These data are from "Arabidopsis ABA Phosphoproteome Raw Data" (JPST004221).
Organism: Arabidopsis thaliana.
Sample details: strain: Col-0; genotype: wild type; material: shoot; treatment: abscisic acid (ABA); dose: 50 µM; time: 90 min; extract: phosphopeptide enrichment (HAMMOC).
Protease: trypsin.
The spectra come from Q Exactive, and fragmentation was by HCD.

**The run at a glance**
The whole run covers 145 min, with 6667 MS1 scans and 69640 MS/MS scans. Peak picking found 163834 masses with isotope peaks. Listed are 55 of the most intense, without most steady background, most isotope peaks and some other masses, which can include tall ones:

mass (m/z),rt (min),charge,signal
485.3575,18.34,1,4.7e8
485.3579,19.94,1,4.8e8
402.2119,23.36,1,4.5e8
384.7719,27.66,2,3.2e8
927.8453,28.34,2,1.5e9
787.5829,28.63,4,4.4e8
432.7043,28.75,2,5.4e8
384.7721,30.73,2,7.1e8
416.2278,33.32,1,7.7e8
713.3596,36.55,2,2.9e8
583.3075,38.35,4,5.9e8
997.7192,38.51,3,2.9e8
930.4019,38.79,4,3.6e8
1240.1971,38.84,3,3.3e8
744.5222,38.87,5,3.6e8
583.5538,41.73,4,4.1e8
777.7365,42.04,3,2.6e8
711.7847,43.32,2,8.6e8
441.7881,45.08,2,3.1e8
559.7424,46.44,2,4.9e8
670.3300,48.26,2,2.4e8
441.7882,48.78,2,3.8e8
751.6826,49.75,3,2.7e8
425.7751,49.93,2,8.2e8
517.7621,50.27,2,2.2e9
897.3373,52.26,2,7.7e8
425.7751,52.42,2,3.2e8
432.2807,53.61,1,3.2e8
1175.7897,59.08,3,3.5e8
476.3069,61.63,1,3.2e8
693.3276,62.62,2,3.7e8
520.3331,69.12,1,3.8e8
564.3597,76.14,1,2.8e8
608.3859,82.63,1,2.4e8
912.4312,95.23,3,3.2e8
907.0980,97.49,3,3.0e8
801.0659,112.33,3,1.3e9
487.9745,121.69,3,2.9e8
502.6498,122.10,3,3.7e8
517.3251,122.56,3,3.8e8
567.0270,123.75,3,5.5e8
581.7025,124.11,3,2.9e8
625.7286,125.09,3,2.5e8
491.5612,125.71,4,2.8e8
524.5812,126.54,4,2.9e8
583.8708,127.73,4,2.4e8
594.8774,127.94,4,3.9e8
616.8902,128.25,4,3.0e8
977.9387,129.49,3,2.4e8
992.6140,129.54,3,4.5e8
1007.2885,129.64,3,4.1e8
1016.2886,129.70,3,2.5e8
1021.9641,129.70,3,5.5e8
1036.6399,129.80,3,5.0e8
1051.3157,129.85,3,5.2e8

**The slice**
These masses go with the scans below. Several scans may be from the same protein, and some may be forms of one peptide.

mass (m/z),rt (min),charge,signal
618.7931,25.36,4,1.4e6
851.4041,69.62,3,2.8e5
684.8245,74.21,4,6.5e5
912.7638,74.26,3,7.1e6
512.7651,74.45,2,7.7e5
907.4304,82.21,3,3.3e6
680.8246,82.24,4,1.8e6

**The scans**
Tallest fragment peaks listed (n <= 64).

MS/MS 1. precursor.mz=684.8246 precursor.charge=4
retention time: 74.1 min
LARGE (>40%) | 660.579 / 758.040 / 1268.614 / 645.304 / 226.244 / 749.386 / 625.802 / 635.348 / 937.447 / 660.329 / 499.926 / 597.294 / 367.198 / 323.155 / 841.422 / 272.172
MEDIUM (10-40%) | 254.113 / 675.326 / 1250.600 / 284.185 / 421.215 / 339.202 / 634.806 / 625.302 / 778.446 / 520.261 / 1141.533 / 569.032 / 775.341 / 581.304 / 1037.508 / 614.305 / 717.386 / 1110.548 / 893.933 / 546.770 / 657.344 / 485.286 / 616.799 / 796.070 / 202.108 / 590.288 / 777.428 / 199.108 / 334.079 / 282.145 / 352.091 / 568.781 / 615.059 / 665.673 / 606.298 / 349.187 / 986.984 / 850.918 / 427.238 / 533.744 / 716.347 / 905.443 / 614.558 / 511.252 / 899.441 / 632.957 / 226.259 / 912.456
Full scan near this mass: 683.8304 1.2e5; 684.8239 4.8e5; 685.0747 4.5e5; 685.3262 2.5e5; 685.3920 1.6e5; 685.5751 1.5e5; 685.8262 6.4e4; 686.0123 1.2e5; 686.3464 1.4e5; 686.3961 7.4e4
Possible identities:
- S(ph)PSLPTTVSSSDPHLTHAPVPM(ox)EPR - fair
- SPS(ph)LPTTVSSSDPHLTHAPVPM(ox)EPR - speculative
Positional isomers that this scan does not fully resolve.
Peak annotations, assuming the first: 199.108 is internal PT; 254.113 is b3-H3PO4; 272.172 is y2; 323.155 is y5^2; 334.079 is b3-H2O; 352.091 is b3; 367.198 is b4-H3PO4; 421.215 is y7^2; 499.926 is y13^3; 581.304 is y5-CH4SO; 625.302 is y17^3; 645.304 is y5; 657.344 is internal PHLTHA; 660.329 is precursor-H3PO4^4; 660.579 is precursor-H3PO4^4 M+1; 717.386 is y13-CH4SO^2; 749.386 is y13^2; 758.040 is y21^3; 777.428 is y7-CH4SO; 841.422 is y7; 893.933 is y16^2; 899.441 is b18-H3PO4^2; 905.443 is y17-CH4SO^2; 912.456 is y8; 937.447 is y17^2; 986.984 is y18^2; 1037.508 is y19^2; 1141.533 is b12-H3PO4

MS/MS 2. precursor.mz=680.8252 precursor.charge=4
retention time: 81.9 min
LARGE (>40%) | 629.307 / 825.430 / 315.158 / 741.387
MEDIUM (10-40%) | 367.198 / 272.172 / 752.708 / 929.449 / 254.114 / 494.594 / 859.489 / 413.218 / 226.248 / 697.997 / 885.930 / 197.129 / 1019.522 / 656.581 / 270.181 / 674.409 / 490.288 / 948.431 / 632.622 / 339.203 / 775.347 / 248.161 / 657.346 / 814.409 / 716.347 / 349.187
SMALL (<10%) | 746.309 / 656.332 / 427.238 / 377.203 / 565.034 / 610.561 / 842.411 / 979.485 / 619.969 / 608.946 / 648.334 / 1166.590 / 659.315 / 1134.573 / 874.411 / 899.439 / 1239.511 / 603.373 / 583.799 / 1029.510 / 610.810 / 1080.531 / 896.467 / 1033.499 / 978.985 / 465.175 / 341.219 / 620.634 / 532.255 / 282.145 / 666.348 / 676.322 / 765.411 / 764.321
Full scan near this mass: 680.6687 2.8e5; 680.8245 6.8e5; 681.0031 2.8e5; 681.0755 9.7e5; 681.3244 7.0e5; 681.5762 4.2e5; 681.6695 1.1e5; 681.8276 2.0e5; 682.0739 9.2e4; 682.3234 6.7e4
Possible identities:
- S(ph)PSLPTTVSSSDPHLTHAPVPMEPR - fair
- SPS(ph)LPTTVSSSDPHLTHAPVPMEPR - speculative
Positional isomers that this scan does not fully resolve.
Peak annotations, assuming the first: 197.129 is internal PV; 254.114 is b3-H3PO4; 272.172 is y2; 315.158 is y5^2; 367.198 is b4-H3PO4; 413.218 is y7^2; 465.175 is b4; 494.594 is y13^3; 532.255 is y4; 608.946 is b17^3; 619.969 is y17^3; 629.307 is y5; 632.622 is b18^3; 656.332 is precursor-H3PO4^4; 656.581 is precursor-H3PO4^4 M+1; 657.346 is internal PHLTHA; 666.348 is b7-H3PO4; 676.322 is precursor-H2O^4; 697.997 is b20^3; 741.387 is y13^2; 746.309 is b7-H2O; 752.708 is y21^3; 764.321 is b7; 765.411 is b8-H3PO4; 825.430 is y7; 842.411 is y15^2; 885.930 is y16^2; 896.467 is y8; 899.439 is b18-H3PO4^2; 929.449 is y17^2; 948.431 is b18^2; 978.985 is y18^2; 979.485 is y18^2 M+1; 1029.510 is y19^2; 1134.573 is y10; 1239.511 is b12
Likely also present: GLVAC(cam)TGSQFC(cam)GQAIIETK (3+), giving 248.161 is y2; 270.181 is b3; 341.219 is b4; 377.203 is y3; 490.288 is y4; 603.373 is y5; 659.315 is b7; 674.409 is y6; 859.489 is y8; 874.411 is b9; 1019.522 is y9; 1166.590 is y10

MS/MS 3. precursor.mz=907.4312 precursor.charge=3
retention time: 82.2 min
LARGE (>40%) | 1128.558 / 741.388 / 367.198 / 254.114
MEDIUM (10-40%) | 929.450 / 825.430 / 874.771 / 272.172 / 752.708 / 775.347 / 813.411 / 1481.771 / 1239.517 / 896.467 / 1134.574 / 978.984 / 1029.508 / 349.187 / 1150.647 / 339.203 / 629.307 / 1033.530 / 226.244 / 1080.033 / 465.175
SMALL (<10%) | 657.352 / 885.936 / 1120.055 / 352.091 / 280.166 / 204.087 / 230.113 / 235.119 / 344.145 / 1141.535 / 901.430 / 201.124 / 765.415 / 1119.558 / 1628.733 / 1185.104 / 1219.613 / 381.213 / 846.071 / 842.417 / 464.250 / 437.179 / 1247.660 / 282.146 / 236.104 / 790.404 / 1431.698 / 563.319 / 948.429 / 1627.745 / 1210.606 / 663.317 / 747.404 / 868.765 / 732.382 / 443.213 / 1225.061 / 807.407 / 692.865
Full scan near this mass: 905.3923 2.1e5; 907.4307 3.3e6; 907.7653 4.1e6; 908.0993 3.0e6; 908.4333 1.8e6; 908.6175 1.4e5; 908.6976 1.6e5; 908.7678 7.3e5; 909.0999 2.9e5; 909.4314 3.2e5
Possible identities:
- SPS(ph)LPTTVSSSDPHLTHAPVPMEPR - fair
- S(ph)PSLPTTVSSSDPHLTHAPVPMEPR - speculative
Positional isomers that this scan does not fully resolve.
Peak annotations, assuming the first: 201.124 is internal TV; 235.119 is internal PH; 254.114 is b3-H3PO4; 272.172 is y2; 352.091 is b3; 367.198 is b4-H3PO4; 437.179 is a4; 464.250 is b5-H3PO4; 465.175 is b4; 629.307 is y5; 657.352 is internal PHLTHA; 692.865 is y12^2; 732.382 is y13-H2O^2; 741.388 is y13^2; 765.415 is b8-H3PO4; 790.404 is y22^3; 825.430 is y7; 842.417 is y15^2; 846.071 is y23^3; 874.771 is precursor-H3PO4^3; 885.936 is y16^2; 896.467 is y8; 901.430 is precursor-H2O^3; 929.450 is y17^2; 948.429 is b18^2; 978.984 is y18^2; 1029.508 is y19^2; 1033.530 is y9; 1080.033 is y20^2; 1119.558 is y21-H2O^2; 1120.055 is y21-NH3^2; 1128.558 is y21^2; 1134.574 is y10; 1141.535 is b12-H3PO4; 1185.104 is y22^2; 1219.613 is y23-H3PO4^2; 1225.061 is b23^2; 1239.517 is b12; 1247.660 is y11; 1481.771 is y13

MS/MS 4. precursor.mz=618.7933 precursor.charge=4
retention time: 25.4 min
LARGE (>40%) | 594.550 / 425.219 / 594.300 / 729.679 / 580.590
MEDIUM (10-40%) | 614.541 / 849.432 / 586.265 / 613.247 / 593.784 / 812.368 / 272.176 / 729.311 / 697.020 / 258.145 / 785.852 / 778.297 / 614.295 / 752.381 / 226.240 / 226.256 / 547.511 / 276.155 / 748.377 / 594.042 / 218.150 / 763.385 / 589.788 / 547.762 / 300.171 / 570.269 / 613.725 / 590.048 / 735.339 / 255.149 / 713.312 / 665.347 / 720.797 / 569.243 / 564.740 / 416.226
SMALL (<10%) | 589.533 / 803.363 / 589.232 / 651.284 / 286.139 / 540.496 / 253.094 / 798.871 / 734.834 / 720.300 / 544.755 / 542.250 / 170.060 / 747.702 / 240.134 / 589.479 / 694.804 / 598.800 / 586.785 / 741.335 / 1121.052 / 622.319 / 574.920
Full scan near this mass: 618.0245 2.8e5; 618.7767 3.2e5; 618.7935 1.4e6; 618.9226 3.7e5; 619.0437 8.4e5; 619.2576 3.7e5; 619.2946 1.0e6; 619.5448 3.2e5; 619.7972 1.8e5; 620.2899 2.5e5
Possible identities:
- (ac)-SGVPKRS(ph)HEEGVTHPSSSSSVAK - good
Peak annotations: 218.150 is y2; 258.145 is a3; 286.139 is b3; 425.219 is y9^2; 547.511 is y20^4; 547.762 is y20^4 M+1; 594.300 is precursor-H3PO4^4; 594.550 is precursor-H3PO4^4 M+1; 614.295 is precursor-H2O^4; 614.541 is precursor-NH3^4; 622.319 is y13^2; 665.347 is y7; 729.679 is y20^3; 734.834 is b13-H2O^2; 735.339 is b13-H2O^2 M+1; 752.381 is y8; 763.385 is b14-H3PO4^2; 803.363 is b14-H2O^2; 812.368 is b14^2; 849.432 is y9

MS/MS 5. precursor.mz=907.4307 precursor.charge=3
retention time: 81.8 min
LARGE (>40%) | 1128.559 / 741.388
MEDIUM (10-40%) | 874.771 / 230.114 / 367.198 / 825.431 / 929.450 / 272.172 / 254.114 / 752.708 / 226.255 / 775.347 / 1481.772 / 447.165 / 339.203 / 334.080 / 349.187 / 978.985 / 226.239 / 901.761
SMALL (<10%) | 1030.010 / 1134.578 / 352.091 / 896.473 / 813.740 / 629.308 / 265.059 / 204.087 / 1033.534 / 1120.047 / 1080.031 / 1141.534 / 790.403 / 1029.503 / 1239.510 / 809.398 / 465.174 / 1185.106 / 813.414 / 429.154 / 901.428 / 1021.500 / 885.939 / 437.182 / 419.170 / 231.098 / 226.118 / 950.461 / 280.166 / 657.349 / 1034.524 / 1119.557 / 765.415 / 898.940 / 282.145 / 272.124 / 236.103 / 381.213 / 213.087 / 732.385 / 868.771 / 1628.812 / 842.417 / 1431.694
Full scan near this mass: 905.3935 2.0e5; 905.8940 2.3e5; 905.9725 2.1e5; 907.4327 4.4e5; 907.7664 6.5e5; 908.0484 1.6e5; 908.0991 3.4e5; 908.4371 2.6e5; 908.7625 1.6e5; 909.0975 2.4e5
Possible identities:
- S(ph)PSLPTTVSSSDPHLTHAPVPMEPR - firm
Peak annotations: 213.087 is internal DP; 254.114 is b3-H3PO4; 265.059 is b2; 272.172 is y2; 334.080 is b3-H2O; 352.091 is b3; 367.198 is b4-H3PO4; 437.182 is a4; 447.165 is b4-H2O; 465.174 is b4; 629.308 is y5; 657.349 is internal PHLTHA; 732.385 is y13-H2O^2; 741.388 is y13^2; 765.415 is b8-H3PO4; 790.403 is y22^3; 825.431 is y7; 842.417 is y15^2; 874.771 is precursor-H3PO4^3; 885.939 is y16^2; 896.473 is y8; 901.428 is precursor-H2O^3; 901.761 is precursor-NH3^3; 929.450 is y17^2; 978.985 is y18^2; 1029.503 is y19^2; 1030.010 is y19^2 M+1; 1033.534 is y9; 1080.031 is y20^2; 1119.557 is y21-H2O^2; 1120.047 is y21-NH3^2; 1128.559 is y21^2; 1134.578 is y10; 1141.534 is b12-H3PO4; 1185.106 is y22^2; 1239.510 is b12; 1481.772 is y13

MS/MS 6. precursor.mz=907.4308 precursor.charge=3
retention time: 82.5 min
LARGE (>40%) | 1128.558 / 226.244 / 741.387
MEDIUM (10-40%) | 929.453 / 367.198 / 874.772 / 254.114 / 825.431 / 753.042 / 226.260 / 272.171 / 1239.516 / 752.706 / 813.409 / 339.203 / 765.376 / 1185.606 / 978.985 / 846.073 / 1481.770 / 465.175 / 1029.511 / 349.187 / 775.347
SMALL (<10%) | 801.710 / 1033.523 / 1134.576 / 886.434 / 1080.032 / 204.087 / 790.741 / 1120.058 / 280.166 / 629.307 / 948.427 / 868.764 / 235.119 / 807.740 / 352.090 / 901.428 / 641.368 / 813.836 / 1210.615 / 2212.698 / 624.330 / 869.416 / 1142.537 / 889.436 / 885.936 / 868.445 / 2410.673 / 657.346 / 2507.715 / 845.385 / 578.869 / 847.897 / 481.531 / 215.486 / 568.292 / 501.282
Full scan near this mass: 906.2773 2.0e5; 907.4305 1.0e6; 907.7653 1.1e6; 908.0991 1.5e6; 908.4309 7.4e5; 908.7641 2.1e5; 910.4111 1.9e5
Same precursor as scan 5. Recurring here: that scan's y13, y13^2, y16^2, y17^2, y18^2, y19^2, y20^2 and y21^2.
Possible identities:
- S(ph)PSLPTTVSSSDPHLTHAPVPMEPR - good
- SPS(ph)LPTTVSSSDPHLTHAPVPMEPR - speculative
Positional isomers that this scan does not fully resolve.
Peak annotations, assuming the first: 235.119 is internal PH; 254.114 is b3-H3PO4; 272.171 is y2; 352.090 is b3; 367.198 is b4-H3PO4; 465.175 is b4; 624.330 is y11^2; 629.307 is y5; 657.346 is internal PHLTHA; 741.387 is y13^2; 825.431 is y7; 845.385 is b8-H2O; 874.772 is precursor-H3PO4^3; 885.936 is y16^2; 886.434 is y16^2 M+1; 901.428 is precursor-H2O^3; 929.453 is y17^2; 948.427 is b18^2; 978.985 is y18^2; 1029.511 is y19^2; 1033.523 is y9; 1080.032 is y20^2; 1120.058 is y21-NH3^2; 1128.558 is y21^2; 1134.576 is y10; 1239.516 is b12; 1481.770 is y13

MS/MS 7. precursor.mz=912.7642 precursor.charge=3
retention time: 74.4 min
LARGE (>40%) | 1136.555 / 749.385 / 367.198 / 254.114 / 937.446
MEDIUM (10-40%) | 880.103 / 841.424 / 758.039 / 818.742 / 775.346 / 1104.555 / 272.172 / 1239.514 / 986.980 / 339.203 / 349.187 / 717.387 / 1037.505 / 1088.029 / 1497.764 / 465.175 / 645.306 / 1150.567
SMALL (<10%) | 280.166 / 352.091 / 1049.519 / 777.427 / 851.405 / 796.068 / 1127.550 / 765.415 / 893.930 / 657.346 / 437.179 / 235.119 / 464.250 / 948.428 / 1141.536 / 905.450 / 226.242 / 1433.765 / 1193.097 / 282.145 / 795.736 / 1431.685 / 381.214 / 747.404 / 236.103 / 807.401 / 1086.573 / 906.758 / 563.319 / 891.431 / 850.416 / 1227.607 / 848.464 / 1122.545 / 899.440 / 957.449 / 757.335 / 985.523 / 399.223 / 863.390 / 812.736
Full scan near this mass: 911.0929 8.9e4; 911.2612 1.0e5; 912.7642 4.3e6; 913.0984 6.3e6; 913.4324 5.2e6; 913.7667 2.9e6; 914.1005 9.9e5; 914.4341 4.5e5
Relative to scan 6, the neutral mass is about 16.00 Da heavier. Recurring here: scan 6's b3, b4, b12, b18^2 and y2. Moved by the same mass: scan 6's y5 to 645.306, y7 to 841.424, y9 to 1049.519, y10 to 1150.567, y13 to 1497.764.
Possible identities:
- S(ph)PSLPTTVSSSDPHLTHAPVPM(ox)EPR - fair
- SPS(ph)LPTTVSSSDPHLTHAPVPM(ox)EPR - speculative
Positional isomers that this scan does not fully resolve.
Peak annotations, assuming the first: 235.119 is internal PH; 254.114 is b3-H3PO4; 272.172 is y2; 352.091 is b3; 367.198 is b4-H3PO4; 399.223 is internal SLPT; 437.179 is a4; 464.250 is b5-H3PO4; 465.175 is b4; 645.306 is y5; 657.346 is internal PHLTHA; 717.387 is y13-CH4SO^2; 749.385 is y13^2; 765.415 is b8-H3PO4; 777.427 is y7-CH4SO; 795.736 is y22^3; 796.068 is y22^3 M+1; 841.424 is y7; 848.464 is y8-CH4SO; 850.416 is y15^2; 863.390 is b8; 880.103 is precursor-H3PO4^3; 891.431 is precursor-CH4SO^3; 893.930 is y16^2; 899.440 is b18-H3PO4^2; 905.450 is y17-CH4SO^2; 906.758 is precursor-H2O^3; 937.446 is y17^2; 948.428 is b18^2; 985.523 is y9-CH4SO; 986.980 is y18^2; 1037.505 is y19^2; 1049.519 is y9; 1086.573 is y10-CH4SO; 1088.029 is y20^2; 1104.555 is y21-CH4SO^2; 1127.550 is y21-H2O^2; 1136.555 is y21^2; 1141.536 is b12-H3PO4; 1150.567 is y10; 1193.097 is y22^2; 1227.607 is y23-H2O^2; 1239.514 is b12; 1433.765 is y13-CH4SO; 1497.764 is y13

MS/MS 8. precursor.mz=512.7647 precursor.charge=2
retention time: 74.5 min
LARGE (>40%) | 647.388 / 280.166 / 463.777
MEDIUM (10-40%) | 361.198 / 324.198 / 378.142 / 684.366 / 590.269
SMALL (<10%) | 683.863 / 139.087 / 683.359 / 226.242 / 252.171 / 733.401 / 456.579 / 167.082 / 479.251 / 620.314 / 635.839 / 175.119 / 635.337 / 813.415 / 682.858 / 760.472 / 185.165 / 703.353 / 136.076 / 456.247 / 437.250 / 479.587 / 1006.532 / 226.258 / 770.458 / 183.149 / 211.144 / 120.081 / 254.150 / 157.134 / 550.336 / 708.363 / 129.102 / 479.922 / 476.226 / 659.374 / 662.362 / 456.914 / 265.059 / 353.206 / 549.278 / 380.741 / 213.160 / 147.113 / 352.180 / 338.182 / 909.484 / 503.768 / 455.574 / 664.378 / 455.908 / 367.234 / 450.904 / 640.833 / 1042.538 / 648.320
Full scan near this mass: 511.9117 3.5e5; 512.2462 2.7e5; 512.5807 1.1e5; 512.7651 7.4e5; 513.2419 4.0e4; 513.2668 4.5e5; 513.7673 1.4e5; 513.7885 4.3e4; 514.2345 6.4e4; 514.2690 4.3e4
Possible identities:
- S(ph)PLPLVYR - firm
Peak annotations: 136.076 is Imm-Y; 167.082 is b2-H3PO4; 175.119 is y1; 183.149 is internal PL-CO; 185.165 is internal LV-CO; 211.144 is internal PL; 213.160 is internal LV; 265.059 is b2; 280.166 is b3-H3PO4; 324.198 is y5^2; 338.182 is y2; 378.142 is b3; 380.741 is y6^2; 437.250 is y3; 463.777 is precursor-H3PO4^2; 550.336 is y4; 647.388 is y5; 760.472 is y6

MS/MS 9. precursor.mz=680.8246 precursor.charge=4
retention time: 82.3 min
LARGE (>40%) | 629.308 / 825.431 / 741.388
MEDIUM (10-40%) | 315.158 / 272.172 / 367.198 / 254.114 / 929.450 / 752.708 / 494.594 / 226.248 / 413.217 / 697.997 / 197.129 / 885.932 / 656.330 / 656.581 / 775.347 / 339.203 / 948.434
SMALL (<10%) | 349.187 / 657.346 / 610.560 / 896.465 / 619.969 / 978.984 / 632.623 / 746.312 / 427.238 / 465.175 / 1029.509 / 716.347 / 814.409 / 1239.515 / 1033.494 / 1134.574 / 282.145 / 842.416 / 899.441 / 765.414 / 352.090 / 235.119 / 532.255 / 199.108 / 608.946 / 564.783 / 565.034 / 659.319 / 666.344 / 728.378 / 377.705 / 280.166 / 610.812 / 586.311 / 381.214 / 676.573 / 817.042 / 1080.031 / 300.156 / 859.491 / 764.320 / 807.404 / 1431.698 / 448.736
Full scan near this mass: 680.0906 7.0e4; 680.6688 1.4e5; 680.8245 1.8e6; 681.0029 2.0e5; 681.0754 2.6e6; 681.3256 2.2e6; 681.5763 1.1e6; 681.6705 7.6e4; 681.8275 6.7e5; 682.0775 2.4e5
The same neutral mass as scan 5, in a different charge state and at about the same time. Recurring here: that scan's y10, y13^2, y15^2, y16^2, y17^2, y18^2, y19^2 and y20^2.
Possible identities:
- S(ph)PSLPTTVSSSDPHLTHAPVPMEPR - fair
- SPS(ph)LPTTVSSSDPHLTHAPVPMEPR - speculative
Positional isomers that this scan does not fully resolve.
Peak annotations, assuming the first: 197.129 is internal PV; 199.108 is internal PT; 235.119 is internal PH; 254.114 is b3-H3PO4; 272.172 is y2; 282.145 is internal PTT-H2O; 300.156 is internal PTT; 315.158 is y5^2; 352.090 is b3; 367.198 is b4-H3PO4; 413.217 is y7^2; 448.736 is y8^2; 465.175 is b4; 494.594 is y13^3; 532.255 is y4; 586.311 is internal PHLTH; 608.946 is b17^3; 619.969 is y17^3; 629.308 is y5; 632.623 is b18^3; 656.330 is precursor-H3PO4^4; 656.581 is precursor-H3PO4^4 M+1; 657.346 is internal PHLTHA; 666.344 is b7-H3PO4; 676.573 is precursor-NH3^4; 697.997 is b20^3; 728.378 is y6; 741.388 is y13^2; 746.312 is b7-H2O; 752.708 is y21^3; 764.320 is b7; 765.414 is b8-H3PO4; 817.042 is b23^3; 825.431 is y7; 842.416 is y15^2; 885.932 is y16^2; 896.465 is y8; 899.441 is b18-H3PO4^2; 929.450 is y17^2; 948.434 is b18^2; 978.984 is y18^2; 1029.509 is y19^2; 1080.031 is y20^2; 1134.574 is y10; 1239.515 is b12

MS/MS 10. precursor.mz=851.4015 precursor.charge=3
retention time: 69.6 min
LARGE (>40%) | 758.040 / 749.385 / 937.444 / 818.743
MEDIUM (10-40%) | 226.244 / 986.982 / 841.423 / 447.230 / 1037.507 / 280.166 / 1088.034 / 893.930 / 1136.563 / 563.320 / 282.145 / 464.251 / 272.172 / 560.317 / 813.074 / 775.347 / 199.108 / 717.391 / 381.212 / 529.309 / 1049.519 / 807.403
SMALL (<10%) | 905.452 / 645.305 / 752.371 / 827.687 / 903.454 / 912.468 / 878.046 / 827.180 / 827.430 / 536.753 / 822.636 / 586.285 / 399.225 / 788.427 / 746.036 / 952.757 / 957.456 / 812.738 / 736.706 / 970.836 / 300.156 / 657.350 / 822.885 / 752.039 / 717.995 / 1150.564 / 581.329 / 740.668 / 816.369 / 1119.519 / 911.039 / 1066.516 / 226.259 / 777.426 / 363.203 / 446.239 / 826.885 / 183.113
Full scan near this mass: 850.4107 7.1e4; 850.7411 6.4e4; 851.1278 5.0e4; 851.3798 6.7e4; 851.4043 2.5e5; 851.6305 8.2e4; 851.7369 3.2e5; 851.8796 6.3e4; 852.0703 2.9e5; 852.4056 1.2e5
Possible identities:
- S(ph)LPTTVSSSDPHLTHAPVPM(ox)EPR - firm
Peak annotations: 183.113 is b2-H3PO4; 199.108 is internal PT; 272.172 is y2; 280.166 is b3-H3PO4; 282.145 is internal PTT-H2O; 300.156 is internal PTT; 381.212 is b4-H3PO4; 399.225 is internal PTTV; 581.329 is b6-H3PO4; 645.305 is y5; 657.350 is internal PHLTHA; 717.391 is y13-CH4SO^2; 749.385 is y13^2; 758.040 is y21^3; 777.426 is y7-CH4SO; 807.403 is b16-H3PO4^2; 818.743 is precursor-H3PO4^3; 841.423 is y7; 893.930 is y16^2; 905.452 is b18-H3PO4^2; 912.468 is y8; 937.444 is y17^2; 957.456 is b10-H3PO4; 986.982 is y18^2; 1037.507 is y19^2; 1049.519 is y9; 1088.034 is y20^2; 1136.563 is y21^2; 1150.564 is y10

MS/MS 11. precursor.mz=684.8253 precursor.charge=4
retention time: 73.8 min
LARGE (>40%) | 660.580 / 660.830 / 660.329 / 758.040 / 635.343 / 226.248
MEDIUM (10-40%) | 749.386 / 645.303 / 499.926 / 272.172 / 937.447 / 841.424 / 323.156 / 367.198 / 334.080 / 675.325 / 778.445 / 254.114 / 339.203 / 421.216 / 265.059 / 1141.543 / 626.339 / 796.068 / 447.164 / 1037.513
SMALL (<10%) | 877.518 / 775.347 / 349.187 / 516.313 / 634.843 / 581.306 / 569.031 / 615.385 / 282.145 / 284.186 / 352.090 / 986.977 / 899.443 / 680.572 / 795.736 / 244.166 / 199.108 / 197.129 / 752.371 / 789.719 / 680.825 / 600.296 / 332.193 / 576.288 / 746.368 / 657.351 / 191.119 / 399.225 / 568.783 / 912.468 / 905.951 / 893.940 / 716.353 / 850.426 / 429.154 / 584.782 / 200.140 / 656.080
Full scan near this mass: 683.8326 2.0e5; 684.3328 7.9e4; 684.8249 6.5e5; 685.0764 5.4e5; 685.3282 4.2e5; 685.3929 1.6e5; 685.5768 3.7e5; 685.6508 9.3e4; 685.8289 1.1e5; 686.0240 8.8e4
Relative to scan 6, the neutral mass is about 16.00 Da heavier. Recurring here: that scan's b3 and y2. Moved by the same mass, divided by the ion's charge: scan 6's y5 to 645.303, y7 to 841.424, y13^2 to 749.386, y16^2 to 893.940, y17^2 to 937.447.
Possible identities:
- S(ph)PSLPTTVSSSDPHLTHAPVPM(ox)EPR - good
Peak annotations: 197.129 is internal PV; 199.108 is internal PT; 254.114 is b3-H3PO4; 265.059 is b2; 272.172 is y2; 323.156 is y5^2; 334.080 is b3-H2O; 352.090 is b3; 367.198 is b4-H3PO4; 399.225 is internal SLPT; 421.216 is y7^2; 447.164 is b4-H2O; 499.926 is y13^3; 581.306 is y5-CH4SO; 645.303 is y5; 657.351 is internal PHLTHA; 660.329 is precursor-H3PO4^4; 660.580 is precursor-H3PO4^4 M+1; 660.830 is precursor-H3PO4^4 M+2; 680.572 is precursor-NH3^4; 680.825 is precursor-NH3^4 M+1; 749.386 is y13^2; 758.040 is y21^3; 795.736 is y22^3; 796.068 is y22^3 M+1; 841.424 is y7; 893.940 is y16^2; 899.443 is b18-H3PO4^2; 912.468 is y8; 937.447 is y17^2; 986.977 is y18^2; 1037.513 is y19^2; 1141.543 is b12-H3PO4

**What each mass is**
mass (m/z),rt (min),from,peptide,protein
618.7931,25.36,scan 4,(ac)-SGVPKRS(ph)HEEGVTHPSSSSSVAK,hypothetical protein (A0A7G2F6T4)
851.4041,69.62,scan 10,S(ph)LPTTVSSSDPHLTHAPVPM(ox)EPR,hypothetical protein (A0A7G2F6T4)
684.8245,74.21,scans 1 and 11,S(ph)PSLPTTVSSSDPHLTHAPVPM(ox)EPR,hypothetical protein (A0A7G2F6T4)
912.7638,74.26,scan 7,S(ph)PSLPTTVSSSDPHLTHAPVPM(ox)EPR (site uncertain),hypothetical protein (A0A7G2F6T4)
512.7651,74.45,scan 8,S(ph)PLPLVYR,hypothetical protein (A0A7G2F6T4)
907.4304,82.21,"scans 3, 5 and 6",S(ph)PSLPTTVSSSDPHLTHAPVPMEPR,hypothetical protein (A0A7G2F6T4)
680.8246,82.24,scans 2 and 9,S(ph)PSLPTTVSSSDPHLTHAPVPMEPR (site uncertain),hypothetical protein (A0A7G2F6T4)

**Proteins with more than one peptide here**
- Scans 1, 2, 3, 4, 5, 6, 7, 8, 9, 10 and 11: 4 peptides of hypothetical protein (AT9943_LOCUS18664, A0A7G2F6T4). These scans cover residues 2-24 and 119-151 of its 966 residues.